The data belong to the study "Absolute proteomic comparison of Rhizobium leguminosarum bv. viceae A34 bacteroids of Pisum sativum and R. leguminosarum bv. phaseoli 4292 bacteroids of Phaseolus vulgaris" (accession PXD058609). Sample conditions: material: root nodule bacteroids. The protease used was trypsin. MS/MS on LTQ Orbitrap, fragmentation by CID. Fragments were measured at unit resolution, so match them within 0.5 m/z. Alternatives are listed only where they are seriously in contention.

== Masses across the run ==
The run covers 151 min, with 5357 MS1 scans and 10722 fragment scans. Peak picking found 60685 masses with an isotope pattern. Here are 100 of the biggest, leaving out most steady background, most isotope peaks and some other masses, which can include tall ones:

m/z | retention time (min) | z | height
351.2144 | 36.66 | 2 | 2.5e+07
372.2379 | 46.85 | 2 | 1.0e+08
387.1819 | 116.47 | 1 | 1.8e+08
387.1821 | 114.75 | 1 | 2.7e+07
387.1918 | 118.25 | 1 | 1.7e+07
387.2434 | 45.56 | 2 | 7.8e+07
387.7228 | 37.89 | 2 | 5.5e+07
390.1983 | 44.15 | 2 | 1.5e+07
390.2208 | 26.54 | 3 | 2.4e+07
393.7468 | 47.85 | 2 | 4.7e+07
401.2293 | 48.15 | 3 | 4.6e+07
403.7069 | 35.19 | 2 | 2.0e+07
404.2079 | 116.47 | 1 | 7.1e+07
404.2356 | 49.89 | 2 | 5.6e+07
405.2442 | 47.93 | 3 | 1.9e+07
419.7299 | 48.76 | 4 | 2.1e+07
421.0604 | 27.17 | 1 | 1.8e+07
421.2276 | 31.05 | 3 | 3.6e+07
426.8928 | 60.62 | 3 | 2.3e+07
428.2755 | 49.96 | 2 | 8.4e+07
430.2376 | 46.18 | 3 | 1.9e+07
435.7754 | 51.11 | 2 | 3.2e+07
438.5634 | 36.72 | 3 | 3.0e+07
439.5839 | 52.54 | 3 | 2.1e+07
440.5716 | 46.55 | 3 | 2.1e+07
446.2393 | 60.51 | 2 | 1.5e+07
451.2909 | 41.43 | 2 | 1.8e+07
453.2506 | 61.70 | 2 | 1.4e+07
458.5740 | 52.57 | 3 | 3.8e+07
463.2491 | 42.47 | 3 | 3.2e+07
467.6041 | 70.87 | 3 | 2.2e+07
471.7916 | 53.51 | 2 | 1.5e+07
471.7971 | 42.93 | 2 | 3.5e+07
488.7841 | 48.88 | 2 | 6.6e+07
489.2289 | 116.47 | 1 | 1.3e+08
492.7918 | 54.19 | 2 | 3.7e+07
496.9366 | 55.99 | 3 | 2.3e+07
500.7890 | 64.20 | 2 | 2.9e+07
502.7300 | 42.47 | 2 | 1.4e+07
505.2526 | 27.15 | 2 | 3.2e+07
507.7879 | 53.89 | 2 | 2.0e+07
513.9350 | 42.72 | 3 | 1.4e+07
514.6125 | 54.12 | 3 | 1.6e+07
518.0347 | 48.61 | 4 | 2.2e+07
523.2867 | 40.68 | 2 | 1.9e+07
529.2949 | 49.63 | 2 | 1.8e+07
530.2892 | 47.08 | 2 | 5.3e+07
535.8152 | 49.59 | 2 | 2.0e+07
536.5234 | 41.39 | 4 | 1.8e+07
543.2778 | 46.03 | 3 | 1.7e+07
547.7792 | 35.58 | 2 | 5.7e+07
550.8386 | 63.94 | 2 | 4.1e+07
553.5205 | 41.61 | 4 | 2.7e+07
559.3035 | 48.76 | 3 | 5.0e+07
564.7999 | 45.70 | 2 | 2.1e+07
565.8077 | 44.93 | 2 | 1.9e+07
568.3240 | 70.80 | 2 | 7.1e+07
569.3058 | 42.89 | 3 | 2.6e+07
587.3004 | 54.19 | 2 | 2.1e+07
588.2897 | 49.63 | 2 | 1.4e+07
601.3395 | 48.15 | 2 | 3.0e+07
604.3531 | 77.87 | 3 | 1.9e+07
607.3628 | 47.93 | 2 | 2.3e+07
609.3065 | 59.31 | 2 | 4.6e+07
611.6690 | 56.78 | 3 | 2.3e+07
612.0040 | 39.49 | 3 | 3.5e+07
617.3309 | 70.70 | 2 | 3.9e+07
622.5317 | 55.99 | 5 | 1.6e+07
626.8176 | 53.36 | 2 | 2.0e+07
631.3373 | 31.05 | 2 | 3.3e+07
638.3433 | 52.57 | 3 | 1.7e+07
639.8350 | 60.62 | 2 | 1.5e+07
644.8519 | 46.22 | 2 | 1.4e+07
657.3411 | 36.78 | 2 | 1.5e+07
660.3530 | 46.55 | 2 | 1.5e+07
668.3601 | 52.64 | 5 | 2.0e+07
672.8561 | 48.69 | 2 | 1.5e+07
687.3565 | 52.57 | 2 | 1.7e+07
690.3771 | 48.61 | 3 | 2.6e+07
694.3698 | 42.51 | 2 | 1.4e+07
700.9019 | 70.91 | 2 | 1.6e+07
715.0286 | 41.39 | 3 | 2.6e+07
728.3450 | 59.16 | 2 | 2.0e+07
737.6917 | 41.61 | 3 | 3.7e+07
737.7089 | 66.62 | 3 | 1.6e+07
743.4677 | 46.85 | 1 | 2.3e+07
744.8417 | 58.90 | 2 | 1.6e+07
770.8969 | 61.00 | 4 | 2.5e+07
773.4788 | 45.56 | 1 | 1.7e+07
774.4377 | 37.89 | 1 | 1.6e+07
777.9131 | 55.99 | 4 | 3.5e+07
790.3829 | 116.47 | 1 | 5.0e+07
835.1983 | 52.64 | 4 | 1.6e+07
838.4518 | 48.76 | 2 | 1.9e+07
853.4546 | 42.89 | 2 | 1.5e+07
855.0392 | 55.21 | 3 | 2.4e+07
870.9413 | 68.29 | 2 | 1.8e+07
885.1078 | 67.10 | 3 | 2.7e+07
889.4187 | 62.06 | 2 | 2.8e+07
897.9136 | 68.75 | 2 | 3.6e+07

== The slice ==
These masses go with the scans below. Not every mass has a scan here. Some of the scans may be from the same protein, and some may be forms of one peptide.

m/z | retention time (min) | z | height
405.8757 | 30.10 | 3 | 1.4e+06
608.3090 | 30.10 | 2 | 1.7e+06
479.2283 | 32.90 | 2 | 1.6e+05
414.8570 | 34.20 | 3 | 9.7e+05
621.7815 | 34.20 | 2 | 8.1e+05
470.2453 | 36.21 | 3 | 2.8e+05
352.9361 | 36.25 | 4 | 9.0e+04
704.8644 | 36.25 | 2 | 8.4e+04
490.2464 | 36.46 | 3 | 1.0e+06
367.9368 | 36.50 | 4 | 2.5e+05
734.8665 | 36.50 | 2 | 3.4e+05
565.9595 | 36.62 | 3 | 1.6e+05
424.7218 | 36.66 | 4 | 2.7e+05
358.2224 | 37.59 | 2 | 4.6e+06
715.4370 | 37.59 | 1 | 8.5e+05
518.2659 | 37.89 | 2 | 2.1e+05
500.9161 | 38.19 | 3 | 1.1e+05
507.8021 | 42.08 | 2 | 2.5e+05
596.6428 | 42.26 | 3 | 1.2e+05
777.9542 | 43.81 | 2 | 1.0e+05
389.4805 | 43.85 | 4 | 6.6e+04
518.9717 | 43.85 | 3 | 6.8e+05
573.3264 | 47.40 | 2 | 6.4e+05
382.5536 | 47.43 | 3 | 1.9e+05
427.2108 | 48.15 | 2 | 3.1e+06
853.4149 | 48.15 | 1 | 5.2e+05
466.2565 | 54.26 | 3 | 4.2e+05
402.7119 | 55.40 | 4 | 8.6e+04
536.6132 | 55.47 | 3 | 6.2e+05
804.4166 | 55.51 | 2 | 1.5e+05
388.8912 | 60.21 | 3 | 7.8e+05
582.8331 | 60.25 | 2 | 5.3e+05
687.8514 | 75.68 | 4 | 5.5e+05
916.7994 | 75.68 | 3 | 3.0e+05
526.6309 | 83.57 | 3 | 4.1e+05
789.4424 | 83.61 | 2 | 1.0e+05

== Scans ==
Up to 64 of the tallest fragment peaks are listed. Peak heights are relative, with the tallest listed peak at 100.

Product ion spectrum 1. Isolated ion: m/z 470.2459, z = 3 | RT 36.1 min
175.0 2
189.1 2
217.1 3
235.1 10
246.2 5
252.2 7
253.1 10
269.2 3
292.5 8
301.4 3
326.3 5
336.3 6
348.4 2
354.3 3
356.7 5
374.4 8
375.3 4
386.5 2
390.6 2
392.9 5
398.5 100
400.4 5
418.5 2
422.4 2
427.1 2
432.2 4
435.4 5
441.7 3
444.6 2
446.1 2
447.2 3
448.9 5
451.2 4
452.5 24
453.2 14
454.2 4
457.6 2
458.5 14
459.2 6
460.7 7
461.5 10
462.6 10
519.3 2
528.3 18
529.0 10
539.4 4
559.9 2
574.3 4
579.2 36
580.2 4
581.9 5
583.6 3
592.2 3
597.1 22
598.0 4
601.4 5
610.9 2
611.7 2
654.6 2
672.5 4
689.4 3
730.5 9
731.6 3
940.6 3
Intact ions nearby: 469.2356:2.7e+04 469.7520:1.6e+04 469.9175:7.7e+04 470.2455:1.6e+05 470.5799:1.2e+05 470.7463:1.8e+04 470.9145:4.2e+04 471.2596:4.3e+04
Suggested sequence: SEHDPIEQVKAR
Confidence: confident, 99%
From: Pyruvate dehydrogenase E1 component subunit alpha (pdhA, A0A154IDE7)
Peaks accounted for:
ion	m/z
y1	175.0
b2	217.1
b4++	235.1
y2	246.2
a3	326.3
b3	354.3
y3	374.4
y10+++	398.5
y7++	422.4
b4-H2O	451.2
y9++	528.3
y10++	597.1
y5	601.4
y6	730.5
y6 iso1	731.6
y8	940.6

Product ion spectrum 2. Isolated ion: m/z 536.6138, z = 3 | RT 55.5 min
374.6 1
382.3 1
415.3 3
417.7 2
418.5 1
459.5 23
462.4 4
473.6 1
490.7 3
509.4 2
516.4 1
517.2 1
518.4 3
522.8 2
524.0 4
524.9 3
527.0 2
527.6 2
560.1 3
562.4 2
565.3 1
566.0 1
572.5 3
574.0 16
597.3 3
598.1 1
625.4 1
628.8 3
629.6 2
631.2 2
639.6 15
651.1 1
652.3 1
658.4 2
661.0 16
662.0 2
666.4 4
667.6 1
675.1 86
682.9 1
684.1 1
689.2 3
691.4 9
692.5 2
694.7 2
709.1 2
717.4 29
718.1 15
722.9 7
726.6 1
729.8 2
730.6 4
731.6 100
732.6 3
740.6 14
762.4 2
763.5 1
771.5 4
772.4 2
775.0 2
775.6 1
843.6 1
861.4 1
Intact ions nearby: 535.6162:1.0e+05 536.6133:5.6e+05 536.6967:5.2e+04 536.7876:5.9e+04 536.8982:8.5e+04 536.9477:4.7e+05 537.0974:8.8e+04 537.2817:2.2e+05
Suggested sequence: REEFEAVREMAIK
Confidence: confident, 99%
From: Accessory factor UbiK family protein (CUJ84_Chr003352, A0A2K9Z620)
Peaks accounted for:
ion	m/z
b3	415.3
y8++	459.5
y4	462.4
y9++	524.0
b9++	574.0
y10++	597.3
b10++	639.6
b11++	675.1
b5	691.4
b5 iso1	692.5
y12-H2O++	717.4
b12++	731.6
b6	762.4
b6 iso1	763.5

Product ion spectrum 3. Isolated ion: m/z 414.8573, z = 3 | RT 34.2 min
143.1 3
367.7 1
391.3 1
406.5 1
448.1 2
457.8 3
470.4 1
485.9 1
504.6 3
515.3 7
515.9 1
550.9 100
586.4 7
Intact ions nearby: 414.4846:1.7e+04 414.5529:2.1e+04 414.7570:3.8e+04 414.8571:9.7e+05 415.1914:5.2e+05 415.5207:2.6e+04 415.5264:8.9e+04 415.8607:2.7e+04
Suggested sequence: AAADEALEHC[+57.0215]R
Confidence: fairly confident, 90%
From: Pyruvate dehydrogenase E1 component subunit alpha (pdhA, A0A154IDE7)
Peaks accounted for:
ion	m/z
b2	143.1
y7++	457.8
y8++	515.3
y9++	550.9
y10++	586.4

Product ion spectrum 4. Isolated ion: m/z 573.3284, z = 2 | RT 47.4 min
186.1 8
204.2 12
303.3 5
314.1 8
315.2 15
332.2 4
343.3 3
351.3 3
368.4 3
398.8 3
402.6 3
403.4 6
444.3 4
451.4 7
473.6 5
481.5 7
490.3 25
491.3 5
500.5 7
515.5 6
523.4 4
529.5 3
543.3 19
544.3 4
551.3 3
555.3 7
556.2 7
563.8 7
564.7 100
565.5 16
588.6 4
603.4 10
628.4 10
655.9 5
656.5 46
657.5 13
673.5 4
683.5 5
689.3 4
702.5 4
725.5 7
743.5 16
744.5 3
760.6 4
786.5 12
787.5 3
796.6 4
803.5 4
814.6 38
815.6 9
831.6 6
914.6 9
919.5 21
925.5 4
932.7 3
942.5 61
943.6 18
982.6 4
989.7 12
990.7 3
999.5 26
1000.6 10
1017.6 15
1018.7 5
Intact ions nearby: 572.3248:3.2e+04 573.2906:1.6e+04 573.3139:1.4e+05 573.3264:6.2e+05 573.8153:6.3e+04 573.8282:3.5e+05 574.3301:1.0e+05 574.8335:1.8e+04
Suggested sequence: RWTVISAQGK
Confidence: confident, 99%
From: Small ribosomal subunit protein uS17 (rpsQ, A0A1Q8HK96)
Peaks accounted for:
ion	m/z
y2-H2O	186.1
y2	204.2
a2 or y3-NH3	315.2
y3	332.2
b2	343.3
y4	403.4
b3	444.3
y5	490.3
y5 iso1	491.3
b4	543.3
b4 iso1	544.3
prec-H2O++	564.7
y6	603.4
b5	656.5
b5 iso1	657.5
y7	702.5
b6-H2O	725.5
b6	743.5
b6 iso1	744.5
y8-NH3 or a7	786.5
b7-H2O	796.6
y8	803.5
b7	814.6
b7 iso1	815.6
a8	914.6
b8-NH3	925.5
b8	942.5
b8 iso1	943.6
b9-NH3	982.6
y9	989.7
y9 iso1	990.7
b9	999.5
b9 iso1	1000.6

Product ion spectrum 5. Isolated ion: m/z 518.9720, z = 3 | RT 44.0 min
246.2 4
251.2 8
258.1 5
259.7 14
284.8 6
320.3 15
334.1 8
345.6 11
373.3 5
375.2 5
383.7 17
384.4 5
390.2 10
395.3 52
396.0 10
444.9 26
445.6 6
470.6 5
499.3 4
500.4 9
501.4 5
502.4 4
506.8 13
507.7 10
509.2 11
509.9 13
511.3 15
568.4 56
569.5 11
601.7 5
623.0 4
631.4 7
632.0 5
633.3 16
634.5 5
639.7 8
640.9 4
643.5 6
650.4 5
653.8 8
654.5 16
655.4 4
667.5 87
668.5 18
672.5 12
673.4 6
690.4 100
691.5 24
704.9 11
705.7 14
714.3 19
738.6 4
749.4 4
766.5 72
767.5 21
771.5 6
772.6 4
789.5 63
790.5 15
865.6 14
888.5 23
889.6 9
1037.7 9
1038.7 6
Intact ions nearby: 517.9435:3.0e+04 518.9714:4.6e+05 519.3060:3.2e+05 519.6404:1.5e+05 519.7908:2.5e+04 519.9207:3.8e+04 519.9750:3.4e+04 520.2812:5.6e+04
Suggested sequence: RILQGVVVGDKNEK
Confidence: confident, 99%
From: Small ribosomal subunit protein uS17 (rpsQ, A0A1Q8HK96)
Peaks accounted for:
ion	m/z
y4++	259.7
b5++	284.8
y3	390.2
y7++	395.3
y8++	444.9
y4-H2O	500.4
b5	568.4
b5 iso1	569.5
b12-H2O++	631.4
y5	633.3
y12++	643.5
b6-NH3	650.4
b6	667.5
b6 iso1	668.5
y6	690.4
y6 iso1	691.5
b13++	704.9
b7	766.5
b7 iso1	767.5
y7	789.5
y7 iso1	790.5
b8	865.6
y8	888.5
y8 iso1	889.6
b10	1037.7
b10 iso1	1038.7

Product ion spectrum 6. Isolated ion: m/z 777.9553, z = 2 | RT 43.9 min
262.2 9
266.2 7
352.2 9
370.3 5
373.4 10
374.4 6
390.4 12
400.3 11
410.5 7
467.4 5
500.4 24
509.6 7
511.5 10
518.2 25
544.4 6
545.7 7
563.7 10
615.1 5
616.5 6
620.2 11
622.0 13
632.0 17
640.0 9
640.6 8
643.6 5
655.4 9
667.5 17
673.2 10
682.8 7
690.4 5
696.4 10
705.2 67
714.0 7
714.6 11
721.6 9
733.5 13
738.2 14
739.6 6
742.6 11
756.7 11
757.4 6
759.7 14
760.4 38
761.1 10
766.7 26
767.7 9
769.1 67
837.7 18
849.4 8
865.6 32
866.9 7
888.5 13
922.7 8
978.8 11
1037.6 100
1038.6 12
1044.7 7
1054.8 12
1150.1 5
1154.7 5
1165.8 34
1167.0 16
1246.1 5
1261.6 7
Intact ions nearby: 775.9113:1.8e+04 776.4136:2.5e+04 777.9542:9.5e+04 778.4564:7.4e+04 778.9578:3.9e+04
The same neutral mass as scan 5, at another charge and at about the same time. Shared peaks include scan 5's b7, b8, b10, b13++, y3, y6, y8 and y12++.
Suggested sequence: RILQGVVVGDKNEK
Confidence: confident, 99%
From: Small ribosomal subunit protein uS17 (rpsQ, A0A1Q8HK96)
Peaks accounted for:
ion	m/z
y3	390.4
y4-H2O	500.4
b4	511.5
y4	518.2
y5-NH3	616.5
b12++	640.6
y12++	643.6
b6	667.5
y6	690.4
b13++	705.2
b7	766.7
b7 iso1	767.7
prec-H2O++	769.1
b8	865.6
y8	888.5
b9	922.7
b10	1037.6
b10 iso1	1038.6
y10	1044.7
y11-H2O	1154.7
b11	1165.8
b11 iso1	1167.0

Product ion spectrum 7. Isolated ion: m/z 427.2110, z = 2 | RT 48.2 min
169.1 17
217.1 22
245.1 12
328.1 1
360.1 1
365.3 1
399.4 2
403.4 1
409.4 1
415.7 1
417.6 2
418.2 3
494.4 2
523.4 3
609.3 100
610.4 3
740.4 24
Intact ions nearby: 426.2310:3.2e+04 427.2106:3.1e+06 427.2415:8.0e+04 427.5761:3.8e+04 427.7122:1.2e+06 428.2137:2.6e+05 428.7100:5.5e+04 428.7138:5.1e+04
Suggested sequence: IMDEFAK
Confidence: confident, 99%
From: Accessory factor UbiK family protein (CUJ84_Chr003352, A0A2K9Z620)
Peaks accounted for:
ion	m/z
a2	217.1
b2	245.1
y3	365.3
prec-H2O++	418.2
y5	609.3
y5 iso1	610.4
y6	740.4

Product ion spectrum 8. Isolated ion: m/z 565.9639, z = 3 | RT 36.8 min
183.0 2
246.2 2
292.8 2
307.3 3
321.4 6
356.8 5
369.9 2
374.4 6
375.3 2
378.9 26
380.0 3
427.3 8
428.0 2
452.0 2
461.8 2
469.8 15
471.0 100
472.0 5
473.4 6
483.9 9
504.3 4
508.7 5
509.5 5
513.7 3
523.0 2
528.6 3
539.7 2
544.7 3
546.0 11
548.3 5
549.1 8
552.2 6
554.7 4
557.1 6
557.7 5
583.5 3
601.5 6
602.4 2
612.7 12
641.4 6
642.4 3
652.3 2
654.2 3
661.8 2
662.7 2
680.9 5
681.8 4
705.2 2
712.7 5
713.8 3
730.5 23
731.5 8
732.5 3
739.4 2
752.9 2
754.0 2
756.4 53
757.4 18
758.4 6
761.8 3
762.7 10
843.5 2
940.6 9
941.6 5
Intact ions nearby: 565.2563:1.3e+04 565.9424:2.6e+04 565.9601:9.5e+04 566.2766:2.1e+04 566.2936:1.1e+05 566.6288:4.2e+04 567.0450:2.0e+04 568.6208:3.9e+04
Against scan 1, the neutral mass is about 287.15 Da heavier. Shared peaks include that scan's y2, y3, y5, y6, y8 and y9++. Moved by the same mass, divided by the ion's charge: scan 1's b2 to 504.3 (b4 here), b3 to 641.4 (b5 here), b4++ to 378.9 (b6++ here).
Suggested sequence: MRSEHDPIEQVKAR
Confidence: fairly confident, 90%
From: Pyruvate dehydrogenase E1 component subunit alpha (pdhA, A0A154IDE7)
Peaks accounted for:
ion	m/z
y2	246.2
y3	374.4
b6++	378.9
b7++	427.3
y8++	471.0
y4	473.4
b8++	483.9
b4	504.3
y9++	528.6
b9++	548.3
y5-H2O	583.5
y5	601.5
y5 iso1	602.4
b10++	612.7
b5	641.4
b5 iso1	642.4
y6	730.5
y6 iso1	731.5
b6	756.4
b6 iso1	757.4
y7	843.5
y8	940.6
y8 iso1	941.6

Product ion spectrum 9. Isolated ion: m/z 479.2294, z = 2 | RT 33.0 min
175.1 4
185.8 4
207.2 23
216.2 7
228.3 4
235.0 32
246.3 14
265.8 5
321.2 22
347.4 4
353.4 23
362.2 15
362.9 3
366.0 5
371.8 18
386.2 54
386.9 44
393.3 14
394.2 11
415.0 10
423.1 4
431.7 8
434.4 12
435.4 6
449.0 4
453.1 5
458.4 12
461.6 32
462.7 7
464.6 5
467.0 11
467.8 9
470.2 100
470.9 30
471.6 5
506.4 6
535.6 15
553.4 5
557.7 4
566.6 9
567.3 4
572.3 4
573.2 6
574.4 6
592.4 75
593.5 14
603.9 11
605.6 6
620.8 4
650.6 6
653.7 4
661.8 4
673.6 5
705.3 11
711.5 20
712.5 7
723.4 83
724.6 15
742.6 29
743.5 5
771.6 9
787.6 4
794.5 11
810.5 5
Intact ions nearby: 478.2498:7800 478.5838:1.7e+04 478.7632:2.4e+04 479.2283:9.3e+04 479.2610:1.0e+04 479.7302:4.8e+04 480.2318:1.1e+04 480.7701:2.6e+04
Suggested sequence: YAMGTSTAR
Confidence: confident, 99%
From: Pyruvate dehydrogenase E1 component subunit alpha (pdhA, A0A154IDE7)
Peaks accounted for:
ion	m/z
y1	175.1
a2	207.2
b2	235.0
y2	246.3
y3	347.4
y7++	362.2
b4	423.1
y4	434.4
prec-H2O++	470.2
b5-H2O	506.4
y5	535.6
y6	592.4
y6 iso1	593.5
y7	723.4
y7 iso1	724.6
y8	794.5

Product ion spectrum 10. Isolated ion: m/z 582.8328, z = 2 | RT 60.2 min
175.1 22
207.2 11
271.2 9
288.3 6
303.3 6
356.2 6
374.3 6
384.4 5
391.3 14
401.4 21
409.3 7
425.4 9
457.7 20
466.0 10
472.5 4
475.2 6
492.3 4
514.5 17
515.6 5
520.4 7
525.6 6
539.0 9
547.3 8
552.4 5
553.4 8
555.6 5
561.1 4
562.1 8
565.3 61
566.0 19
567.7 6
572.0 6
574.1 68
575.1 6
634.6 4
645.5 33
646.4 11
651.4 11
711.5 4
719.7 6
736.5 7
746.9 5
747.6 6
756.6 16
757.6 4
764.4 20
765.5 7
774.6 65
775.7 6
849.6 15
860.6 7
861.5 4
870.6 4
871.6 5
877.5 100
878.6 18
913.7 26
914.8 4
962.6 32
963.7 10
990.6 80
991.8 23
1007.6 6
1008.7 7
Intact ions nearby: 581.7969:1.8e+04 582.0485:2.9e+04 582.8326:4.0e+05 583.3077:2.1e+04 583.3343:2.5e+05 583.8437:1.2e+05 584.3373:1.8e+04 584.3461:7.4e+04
Suggested sequence: AYREMLLIR
Confidence: confident, 99%
From: Pyruvate dehydrogenase E1 component subunit alpha (pdhA, A0A154IDE7)
Peaks accounted for:
ion	m/z
y1	175.1
a2	207.2
y2-NH3	271.2
y2	288.3
b3-NH3	374.3
y3-NH3	384.4
b3	391.3
y3	401.4
y7++	466.0
y4	514.5
y4 iso1	515.6
b4	520.4
prec-H2O++	574.1
y5	645.5
y5 iso1	646.4
b5	651.4
a6	736.5
y6-H2O	756.6
y6-H2O iso1	757.6
b6	764.4
b6 iso1	765.5
y6	774.6
y6 iso1	775.7
b7-NH3	860.6
b7-NH3 iso1	861.5
b7	877.5
b7 iso1	878.6
y7-NH3	913.7
y7-NH3 iso1	914.8
a8	962.6
b8	990.6
b8 iso1	991.8

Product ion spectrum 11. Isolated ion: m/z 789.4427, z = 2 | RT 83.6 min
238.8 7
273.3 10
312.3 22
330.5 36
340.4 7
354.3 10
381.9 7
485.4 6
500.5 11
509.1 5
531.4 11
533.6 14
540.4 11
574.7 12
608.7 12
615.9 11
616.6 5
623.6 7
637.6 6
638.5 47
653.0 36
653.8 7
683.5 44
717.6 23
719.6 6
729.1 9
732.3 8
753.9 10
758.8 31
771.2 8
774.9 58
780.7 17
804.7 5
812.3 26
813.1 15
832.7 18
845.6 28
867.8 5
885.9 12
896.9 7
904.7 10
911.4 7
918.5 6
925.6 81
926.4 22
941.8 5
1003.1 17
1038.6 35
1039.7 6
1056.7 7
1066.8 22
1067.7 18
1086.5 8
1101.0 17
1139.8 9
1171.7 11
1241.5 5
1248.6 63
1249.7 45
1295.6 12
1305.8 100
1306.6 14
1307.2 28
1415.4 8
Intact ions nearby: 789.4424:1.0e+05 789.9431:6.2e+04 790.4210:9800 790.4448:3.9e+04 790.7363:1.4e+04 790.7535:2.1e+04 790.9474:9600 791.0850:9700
Suggested sequence: SGKGPIILEMLTYR
Confidence: confident, 99%
From: Pyruvate dehydrogenase E1 component subunit alpha (pdhA, A0A154IDE7)
Peaks accounted for:
ion	m/z
b3	273.3
b4-H2O	312.3
b4	330.5
b6	540.4
y10-H2O++	615.9
y5	683.5
y12++	717.6
prec-H2O++	780.7
y6	812.3
y7	925.6
y8	1038.6
y8 iso1	1039.7
b11	1139.8
y10	1248.6
y10 iso1	1249.7
y11	1305.8

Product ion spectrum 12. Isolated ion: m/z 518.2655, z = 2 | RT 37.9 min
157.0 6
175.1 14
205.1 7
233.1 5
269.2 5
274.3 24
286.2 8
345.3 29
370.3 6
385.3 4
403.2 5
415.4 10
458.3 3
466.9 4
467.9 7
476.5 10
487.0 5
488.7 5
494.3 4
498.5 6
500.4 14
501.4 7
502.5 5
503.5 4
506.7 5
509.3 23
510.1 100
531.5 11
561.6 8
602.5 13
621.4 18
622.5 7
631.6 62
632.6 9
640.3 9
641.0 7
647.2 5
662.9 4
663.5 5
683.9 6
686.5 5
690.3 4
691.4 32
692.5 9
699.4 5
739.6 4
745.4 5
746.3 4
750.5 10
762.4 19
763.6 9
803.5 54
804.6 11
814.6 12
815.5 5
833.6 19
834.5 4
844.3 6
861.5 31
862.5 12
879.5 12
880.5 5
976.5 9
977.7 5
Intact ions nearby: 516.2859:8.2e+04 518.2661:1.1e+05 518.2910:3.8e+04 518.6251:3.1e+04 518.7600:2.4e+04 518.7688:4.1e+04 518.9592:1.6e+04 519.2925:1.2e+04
Compared with scan 2, this peptide measures about 572.30 Da lighter. Shared peaks include scan 2's b3, b5 and b6.
Suggested sequence: REEFEAVR
Confidence: confident, 99%
From: Accessory factor UbiK family protein (CUJ84_Chr003352, A0A2K9Z620)
Peaks accounted for:
ion	m/z
y1	175.1
b2-NH3	269.2
y2	274.3
b2	286.2
y3	345.3
b3	415.4
prec-H2O++	509.3
y5	621.4
y5 iso1	622.5
b5	691.4
b5 iso1	692.5
b6-NH3	745.4
y6	750.5
b6	762.4
b6 iso1	763.6
b7	861.5
b7 iso1	862.5
y7	879.5
y7 iso1	880.5

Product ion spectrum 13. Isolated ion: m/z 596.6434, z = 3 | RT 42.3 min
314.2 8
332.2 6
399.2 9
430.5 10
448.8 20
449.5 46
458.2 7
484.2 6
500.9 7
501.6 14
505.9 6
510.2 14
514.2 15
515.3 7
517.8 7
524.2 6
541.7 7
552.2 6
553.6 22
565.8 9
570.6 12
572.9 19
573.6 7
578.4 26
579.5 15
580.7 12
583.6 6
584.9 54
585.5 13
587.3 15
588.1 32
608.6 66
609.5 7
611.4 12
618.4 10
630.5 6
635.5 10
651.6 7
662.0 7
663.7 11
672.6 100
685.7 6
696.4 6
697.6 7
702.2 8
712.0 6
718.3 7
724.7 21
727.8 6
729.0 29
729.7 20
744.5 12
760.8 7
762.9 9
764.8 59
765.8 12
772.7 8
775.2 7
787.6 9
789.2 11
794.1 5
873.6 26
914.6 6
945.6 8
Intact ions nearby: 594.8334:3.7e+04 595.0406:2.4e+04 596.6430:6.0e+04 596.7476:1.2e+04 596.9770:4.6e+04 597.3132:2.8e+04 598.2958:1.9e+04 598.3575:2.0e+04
Suggested sequence: EMAIKARDENEALAAR
Confidence: confident, 99%
From: Accessory factor UbiK family protein (CUJ84_Chr003352, A0A2K9Z620)
Peaks accounted for:
ion	m/z
b3	332.2
y4	430.5
b8-H2O++	449.5
y5	501.6
y14+++	510.2
y10++	572.9
y11++	608.6
y6	630.5
b11-H2O++	635.5
y12++	672.6
y13++	729.0
y7	744.5
y14++	764.8
y8	873.6

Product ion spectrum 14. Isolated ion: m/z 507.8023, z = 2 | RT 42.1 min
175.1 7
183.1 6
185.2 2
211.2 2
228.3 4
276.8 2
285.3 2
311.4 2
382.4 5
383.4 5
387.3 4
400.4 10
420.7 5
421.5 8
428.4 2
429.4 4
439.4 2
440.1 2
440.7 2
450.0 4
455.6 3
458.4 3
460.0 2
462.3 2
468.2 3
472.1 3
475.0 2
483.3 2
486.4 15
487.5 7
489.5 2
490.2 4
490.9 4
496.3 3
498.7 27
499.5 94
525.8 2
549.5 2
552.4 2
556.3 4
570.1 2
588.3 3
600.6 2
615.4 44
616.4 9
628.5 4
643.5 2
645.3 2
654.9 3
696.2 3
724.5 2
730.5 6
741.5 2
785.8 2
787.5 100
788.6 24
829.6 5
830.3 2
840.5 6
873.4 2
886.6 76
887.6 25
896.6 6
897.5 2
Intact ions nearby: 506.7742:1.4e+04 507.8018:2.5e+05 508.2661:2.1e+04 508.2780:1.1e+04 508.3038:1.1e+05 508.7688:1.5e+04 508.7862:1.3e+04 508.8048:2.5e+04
Suggested sequence: KVGDEVLVR
Confidence: confident, 99%
From: Transcriptional activator HlyU (ELI19_08025, A0ABD7PQD6)
Peaks accounted for:
ion	m/z
y1	175.1
b2-NH3	211.2
b2	228.3
b3	285.3
y3	387.3
b4	400.4
y4	486.4
y4 iso1	487.5
prec-H2O++	498.7
y5	615.4
y5 iso1	616.4
b6	628.5
b7-NH3	724.5
y6	730.5
b7	741.5
y7	787.5
y7 iso1	788.6
b8	840.5
y8	886.6
y8 iso1	887.6

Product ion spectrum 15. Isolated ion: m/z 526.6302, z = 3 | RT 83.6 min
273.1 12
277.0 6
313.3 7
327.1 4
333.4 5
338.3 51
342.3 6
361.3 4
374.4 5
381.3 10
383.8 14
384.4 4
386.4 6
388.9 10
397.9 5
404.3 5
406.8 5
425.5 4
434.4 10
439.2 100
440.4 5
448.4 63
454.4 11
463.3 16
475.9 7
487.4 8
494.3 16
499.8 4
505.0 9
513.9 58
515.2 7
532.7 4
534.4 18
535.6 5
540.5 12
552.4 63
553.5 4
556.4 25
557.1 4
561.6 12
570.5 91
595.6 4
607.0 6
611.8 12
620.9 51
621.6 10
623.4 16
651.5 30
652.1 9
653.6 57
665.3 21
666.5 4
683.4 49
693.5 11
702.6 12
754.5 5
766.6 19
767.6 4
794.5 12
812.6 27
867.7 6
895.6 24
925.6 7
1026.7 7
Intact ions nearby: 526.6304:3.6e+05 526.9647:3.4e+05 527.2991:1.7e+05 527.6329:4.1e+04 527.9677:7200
The same neutral mass as scan 11, in a different charge state and at about the same time. The peaks in common include scan 11's b3, b6, y5, y6 and y7.
Suggested sequence: SGKGPIILEMLTYR
Confidence: confident, 99%
From: Pyruvate dehydrogenase E1 component subunit alpha (pdhA, A0A154IDE7)
Peaks accounted for:
ion	m/z
b3	273.1
b4-NH3	313.3
y2	338.3
y5++	342.3
b8++	383.8
y6++	406.8
y3	439.2
y3 iso1	440.4
b9++	448.4
y7-H2O++	454.4
y7++	463.3
b10-H2O++	505.0
b10++	513.9
y4-H2O	534.4
y4-H2O iso1	535.6
b6	540.5
y4	552.4
y4 iso1	553.5
b11-H2O++	561.6
b11++	570.5
b12++	620.9
y11++ or b7	653.6
y5-H2O	665.3
y5	683.4
b13-H2O++	693.5
b13++	702.6
b8	766.6
b8 iso1	767.6
y6-H2O	794.5
y6	812.6
b9	895.6
y7	925.6
b10	1026.7

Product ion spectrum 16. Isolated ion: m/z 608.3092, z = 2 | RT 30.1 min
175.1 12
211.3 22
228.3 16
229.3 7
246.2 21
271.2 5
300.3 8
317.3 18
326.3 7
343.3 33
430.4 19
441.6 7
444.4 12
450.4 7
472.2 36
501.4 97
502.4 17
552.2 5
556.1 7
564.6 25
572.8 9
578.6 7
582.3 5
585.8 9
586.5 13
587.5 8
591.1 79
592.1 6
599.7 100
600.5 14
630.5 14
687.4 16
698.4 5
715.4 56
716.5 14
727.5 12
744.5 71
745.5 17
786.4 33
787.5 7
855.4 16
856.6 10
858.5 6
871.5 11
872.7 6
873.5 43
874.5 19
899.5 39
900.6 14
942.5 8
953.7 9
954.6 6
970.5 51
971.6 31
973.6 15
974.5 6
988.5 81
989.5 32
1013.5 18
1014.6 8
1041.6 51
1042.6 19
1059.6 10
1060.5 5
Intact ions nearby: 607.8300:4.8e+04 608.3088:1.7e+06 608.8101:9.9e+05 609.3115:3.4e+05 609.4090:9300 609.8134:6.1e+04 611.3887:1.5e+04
Against scan 13, this peptide measures about 572.30 Da lighter. Shared peaks include scan 13's y4, y5, y6, y7, y8 and y10++.
Suggested sequence: ARDENEALAAR
Confidence: confident, 99%
From: Accessory factor UbiK family protein (CUJ84_Chr003352, A0A2K9Z620)
Peaks accounted for:
ion	m/z
y1	175.1
b2-NH3	211.3
b2	228.3
y2	246.2
y3-NH3	300.3
y3	317.3
b3-NH3	326.3
b3	343.3
y4	430.4
a4	444.4
b8++	450.4
b4	472.2
y5	501.4
y5 iso1	502.4
y10++	572.8
b5	586.5
prec-H2O++	599.7
y6	630.5
a6	687.4
b6-NH3	698.4
b6	715.4
b6 iso1	716.5
y7-NH3	727.5
y7	744.5
y7 iso1	745.5
b7	786.4
b7 iso1	787.5
a8	871.5
y8	873.5
y8 iso1	874.5
b8	899.5
b8 iso1	900.6
a9	942.5
b9	970.5
b9 iso1	971.6
y9	988.5
y9 iso1	989.5
b10	1041.6
b10 iso1	1042.6

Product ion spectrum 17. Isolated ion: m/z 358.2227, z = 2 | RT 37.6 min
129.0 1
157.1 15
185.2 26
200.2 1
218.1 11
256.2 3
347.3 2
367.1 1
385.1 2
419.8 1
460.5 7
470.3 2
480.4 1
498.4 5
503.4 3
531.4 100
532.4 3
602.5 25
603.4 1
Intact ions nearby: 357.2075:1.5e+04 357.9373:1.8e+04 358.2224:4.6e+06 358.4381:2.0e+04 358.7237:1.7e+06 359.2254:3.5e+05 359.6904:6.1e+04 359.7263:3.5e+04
Suggested sequence: IAALEAK
Confidence: confident, 98%
From: Accessory factor UbiK family protein (CUJ84_Chr003352, A0A2K9Z620)
Peaks accounted for:
ion	m/z
a2	157.1
b2	185.2
y2	218.1
b3	256.2
y3	347.3
y4	460.5
b5	498.4
y5	531.4
y5 iso1	532.4
y6	602.5
y6 iso1	603.4

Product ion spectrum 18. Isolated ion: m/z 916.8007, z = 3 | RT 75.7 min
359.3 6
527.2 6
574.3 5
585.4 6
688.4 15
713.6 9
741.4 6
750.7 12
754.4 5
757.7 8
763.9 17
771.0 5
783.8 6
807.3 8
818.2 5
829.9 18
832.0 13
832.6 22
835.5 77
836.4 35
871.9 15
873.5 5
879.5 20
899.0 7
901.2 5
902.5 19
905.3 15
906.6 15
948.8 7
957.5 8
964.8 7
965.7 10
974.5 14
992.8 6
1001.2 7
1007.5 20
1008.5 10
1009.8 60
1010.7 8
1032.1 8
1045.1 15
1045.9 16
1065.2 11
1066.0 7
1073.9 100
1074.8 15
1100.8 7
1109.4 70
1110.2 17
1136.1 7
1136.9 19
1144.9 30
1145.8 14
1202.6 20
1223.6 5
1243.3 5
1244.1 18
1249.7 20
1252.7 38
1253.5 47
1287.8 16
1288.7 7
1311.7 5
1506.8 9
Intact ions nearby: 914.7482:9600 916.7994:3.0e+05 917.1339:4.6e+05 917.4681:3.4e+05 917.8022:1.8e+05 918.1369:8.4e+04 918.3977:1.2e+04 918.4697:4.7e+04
Suggested sequence: LMTDAAGAAQGVRKEIETAFNAQAER
Confidence: confident, 99%
From: Accessory factor UbiK family protein (CUJ84_Chr003352, A0A2K9Z620)
Peaks accounted for:
ion	m/z
y5	574.3
b6-H2O	585.4
y6	688.4
b15-H2O++	741.4
b15++	750.7
y22+++	763.9
b16++	807.3
y14++	832.0
y7	835.5
y7 iso1	836.4
b17++	871.9
y25+++	879.5
y16-H2O++	901.2
a10	902.5
y8	906.6
b19++	957.5
y17++	974.5
y9	1007.5
y9 iso1	1008.5
y18++	1009.8
y19++	1045.1
y20++	1073.9
y21++	1109.4
y22++	1144.9
y11	1249.7
y24++	1252.7
b25++	1287.8
y13	1506.8

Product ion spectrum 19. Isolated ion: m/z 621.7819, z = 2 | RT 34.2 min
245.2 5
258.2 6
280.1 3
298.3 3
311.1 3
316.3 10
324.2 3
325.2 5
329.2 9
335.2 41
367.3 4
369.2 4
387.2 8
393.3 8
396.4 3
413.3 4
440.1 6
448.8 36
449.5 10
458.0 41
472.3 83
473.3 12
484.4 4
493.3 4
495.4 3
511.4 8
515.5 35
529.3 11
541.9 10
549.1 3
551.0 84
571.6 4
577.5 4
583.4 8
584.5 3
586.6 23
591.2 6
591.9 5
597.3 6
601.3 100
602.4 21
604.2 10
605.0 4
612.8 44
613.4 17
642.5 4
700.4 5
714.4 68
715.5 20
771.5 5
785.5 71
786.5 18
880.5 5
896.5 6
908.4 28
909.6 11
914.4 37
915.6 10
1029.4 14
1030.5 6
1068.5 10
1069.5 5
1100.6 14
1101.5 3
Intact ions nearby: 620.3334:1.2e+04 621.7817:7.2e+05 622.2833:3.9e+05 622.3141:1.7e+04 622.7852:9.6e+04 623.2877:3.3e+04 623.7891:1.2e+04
Same neutral mass as scan 3, at another charge and at about the same time. Shared peaks include scan 3's y7++, y8++, y9++ and y10++.
Suggested sequence: AAADEALEHC[+57.0215]R
Confidence: confident, 99%
From: Pyruvate dehydrogenase E1 component subunit alpha (pdhA, A0A154IDE7)
Peaks accounted for:
ion	m/z
b4-H2O	311.1
b4	329.2
y2	335.2
y6++	393.3
b5-H2O	440.1
y7++	458.0
y3	472.3
y3 iso1	473.3
y8++	515.5
b6	529.3
y9-H2O++	541.9
y9++	551.0
y10++	586.6
y4	601.3
y4 iso1	602.4
prec-H2O++	612.8
y5	714.4
y5 iso1	715.5
b8	771.5
y6	785.5
y6 iso1	786.5
y7-H2O	896.5
b9	908.4
y7	914.4
y7 iso1	915.6
y8	1029.4
y8 iso1	1030.5
b10	1068.5
b10 iso1	1069.5
y9	1100.6
y9 iso1	1101.5

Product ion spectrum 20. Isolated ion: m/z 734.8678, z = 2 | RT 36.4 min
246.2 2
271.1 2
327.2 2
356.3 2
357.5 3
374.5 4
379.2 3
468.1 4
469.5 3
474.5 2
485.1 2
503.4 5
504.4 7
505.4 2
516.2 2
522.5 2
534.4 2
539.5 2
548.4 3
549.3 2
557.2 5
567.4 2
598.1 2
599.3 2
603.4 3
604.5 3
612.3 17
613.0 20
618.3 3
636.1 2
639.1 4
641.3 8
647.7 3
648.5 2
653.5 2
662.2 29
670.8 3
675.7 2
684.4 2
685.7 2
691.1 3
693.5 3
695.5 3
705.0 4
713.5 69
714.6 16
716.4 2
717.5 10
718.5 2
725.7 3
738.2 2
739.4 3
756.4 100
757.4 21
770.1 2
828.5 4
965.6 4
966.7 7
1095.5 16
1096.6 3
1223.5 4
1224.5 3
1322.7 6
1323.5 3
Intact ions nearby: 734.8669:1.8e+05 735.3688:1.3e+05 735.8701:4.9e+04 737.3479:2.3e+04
Compared with scan 8, this peptide measures about 227.15 Da lighter. Shared peaks include that scan's b4, b5, b6 and b10++. Shifted by that mass: scan 8's y5 to 374.5 (y3 here), y6 to 503.4 (y4 here), y8 to 713.5 (y6 here).
Suggested sequence: MRSEHDPIEQVK
Confidence: confident, 99%
From: Pyruvate dehydrogenase E1 component subunit alpha (pdhA, A0A154IDE7)
Peaks accounted for:
ion	m/z
y3-H2O	356.3
y3	374.5
y4	503.4
b4	504.4
b4 iso1	505.4
b10++	612.3
b5	641.3
b11++	662.2
y6-H2O	695.5
y6	713.5
y6 iso1	714.6
b6-NH3	739.4
b6	756.4
b6 iso1	757.4
y7	828.5
y8	965.6
b8	966.7
b9	1095.5
b9 iso1	1096.6
b10	1223.5
b10 iso1	1224.5
b11	1322.7
b11 iso1	1323.5

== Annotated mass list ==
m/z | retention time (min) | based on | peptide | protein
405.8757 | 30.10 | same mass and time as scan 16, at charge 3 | ARDENEALAAR | Accessory factor UbiK family protein (A0A2K9Z620)
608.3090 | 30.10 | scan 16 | ARDENEALAAR | Accessory factor UbiK family protein (A0A2K9Z620)
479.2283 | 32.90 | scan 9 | YAMGTSTAR | pdhA
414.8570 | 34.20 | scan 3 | AAADEALEHC[+57.0215]R | pdhA
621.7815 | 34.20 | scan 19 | AAADEALEHC[+57.0215]R | pdhA
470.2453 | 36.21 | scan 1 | SEHDPIEQVKAR | pdhA
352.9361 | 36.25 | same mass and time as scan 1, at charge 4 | SEHDPIEQVKAR | pdhA
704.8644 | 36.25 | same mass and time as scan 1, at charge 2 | SEHDPIEQVKAR | pdhA
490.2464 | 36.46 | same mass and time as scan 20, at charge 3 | MRSEHDPIEQVK | pdhA
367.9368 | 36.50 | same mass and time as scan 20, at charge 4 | MRSEHDPIEQVK | pdhA
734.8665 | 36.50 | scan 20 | MRSEHDPIEQVK | pdhA
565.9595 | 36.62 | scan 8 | MRSEHDPIEQVKAR | pdhA
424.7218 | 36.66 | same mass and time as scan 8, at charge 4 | MRSEHDPIEQVKAR | pdhA
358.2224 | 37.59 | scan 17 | IAALEAK | Accessory factor UbiK family protein (A0A2K9Z620)
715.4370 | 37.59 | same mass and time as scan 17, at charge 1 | IAALEAK | Accessory factor UbiK family protein (A0A2K9Z620)
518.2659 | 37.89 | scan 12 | REEFEAVR | Accessory factor UbiK family protein (A0A2K9Z620)
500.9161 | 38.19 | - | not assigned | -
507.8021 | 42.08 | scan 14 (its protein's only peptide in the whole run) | KVGDEVLVR | Transcriptional activator HlyU (A0ABD7PQD6) (rests on one peptide)
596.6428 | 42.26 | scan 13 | EMAIKARDENEALAAR | Accessory factor UbiK family protein (A0A2K9Z620)
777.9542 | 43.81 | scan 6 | RILQGVVVGDKNEK | rpsQ
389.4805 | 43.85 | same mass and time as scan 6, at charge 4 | RILQGVVVGDKNEK | rpsQ
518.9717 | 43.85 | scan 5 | RILQGVVVGDKNEK | rpsQ
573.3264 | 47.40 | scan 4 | RWTVISAQGK | rpsQ
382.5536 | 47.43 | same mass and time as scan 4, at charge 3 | RWTVISAQGK | rpsQ
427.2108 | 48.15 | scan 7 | IMDEFAK | Accessory factor UbiK family protein (A0A2K9Z620)
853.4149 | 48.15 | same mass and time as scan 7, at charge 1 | IMDEFAK | Accessory factor UbiK family protein (A0A2K9Z620)
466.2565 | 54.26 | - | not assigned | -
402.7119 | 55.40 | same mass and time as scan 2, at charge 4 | REEFEAVREMAIK | Accessory factor UbiK family protein (A0A2K9Z620)
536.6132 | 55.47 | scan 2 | REEFEAVREMAIK | Accessory factor UbiK family protein (A0A2K9Z620)
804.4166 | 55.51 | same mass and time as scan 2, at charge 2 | REEFEAVREMAIK | Accessory factor UbiK family protein (A0A2K9Z620)
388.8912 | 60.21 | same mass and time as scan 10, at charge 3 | AYREMLLIR | pdhA
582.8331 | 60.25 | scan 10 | AYREMLLIR | pdhA
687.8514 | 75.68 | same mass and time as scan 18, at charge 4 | LMTDAAGAAQGVRKEIETAFNAQAER | Accessory factor UbiK family protein (A0A2K9Z620)
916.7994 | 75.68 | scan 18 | LMTDAAGAAQGVRKEIETAFNAQAER | Accessory factor UbiK family protein (A0A2K9Z620)
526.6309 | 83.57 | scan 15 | SGKGPIILEMLTYR | pdhA
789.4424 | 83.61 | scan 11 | SGKGPIILEMLTYR | pdhA

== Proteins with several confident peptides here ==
- Scans 1, 3, 8, 9, 10, 11, 15, 19 and 20: 7 peptides of Pyruvate dehydrogenase E1 component subunit alpha (pdhA, A0A154IDE7). These scans cover residues 39-47, 204-212, 243-267 and 288-301 of its 348 residues.
- Scans 2, 7, 12, 13, 16, 17 and 18: 7 peptides of Accessory factor UbiK family protein (CUJ84_Chr003352, A0A2K9Z620). These scans cover residues 8-40 and 50-80 of its 86 residues.
- Scans 4, 5 and 6: 2 peptides of Small ribosomal subunit protein uS17 (rpsQ, A0A1Q8HK96). These scans cover residues 4-17 and 70-79 of its 79 residues.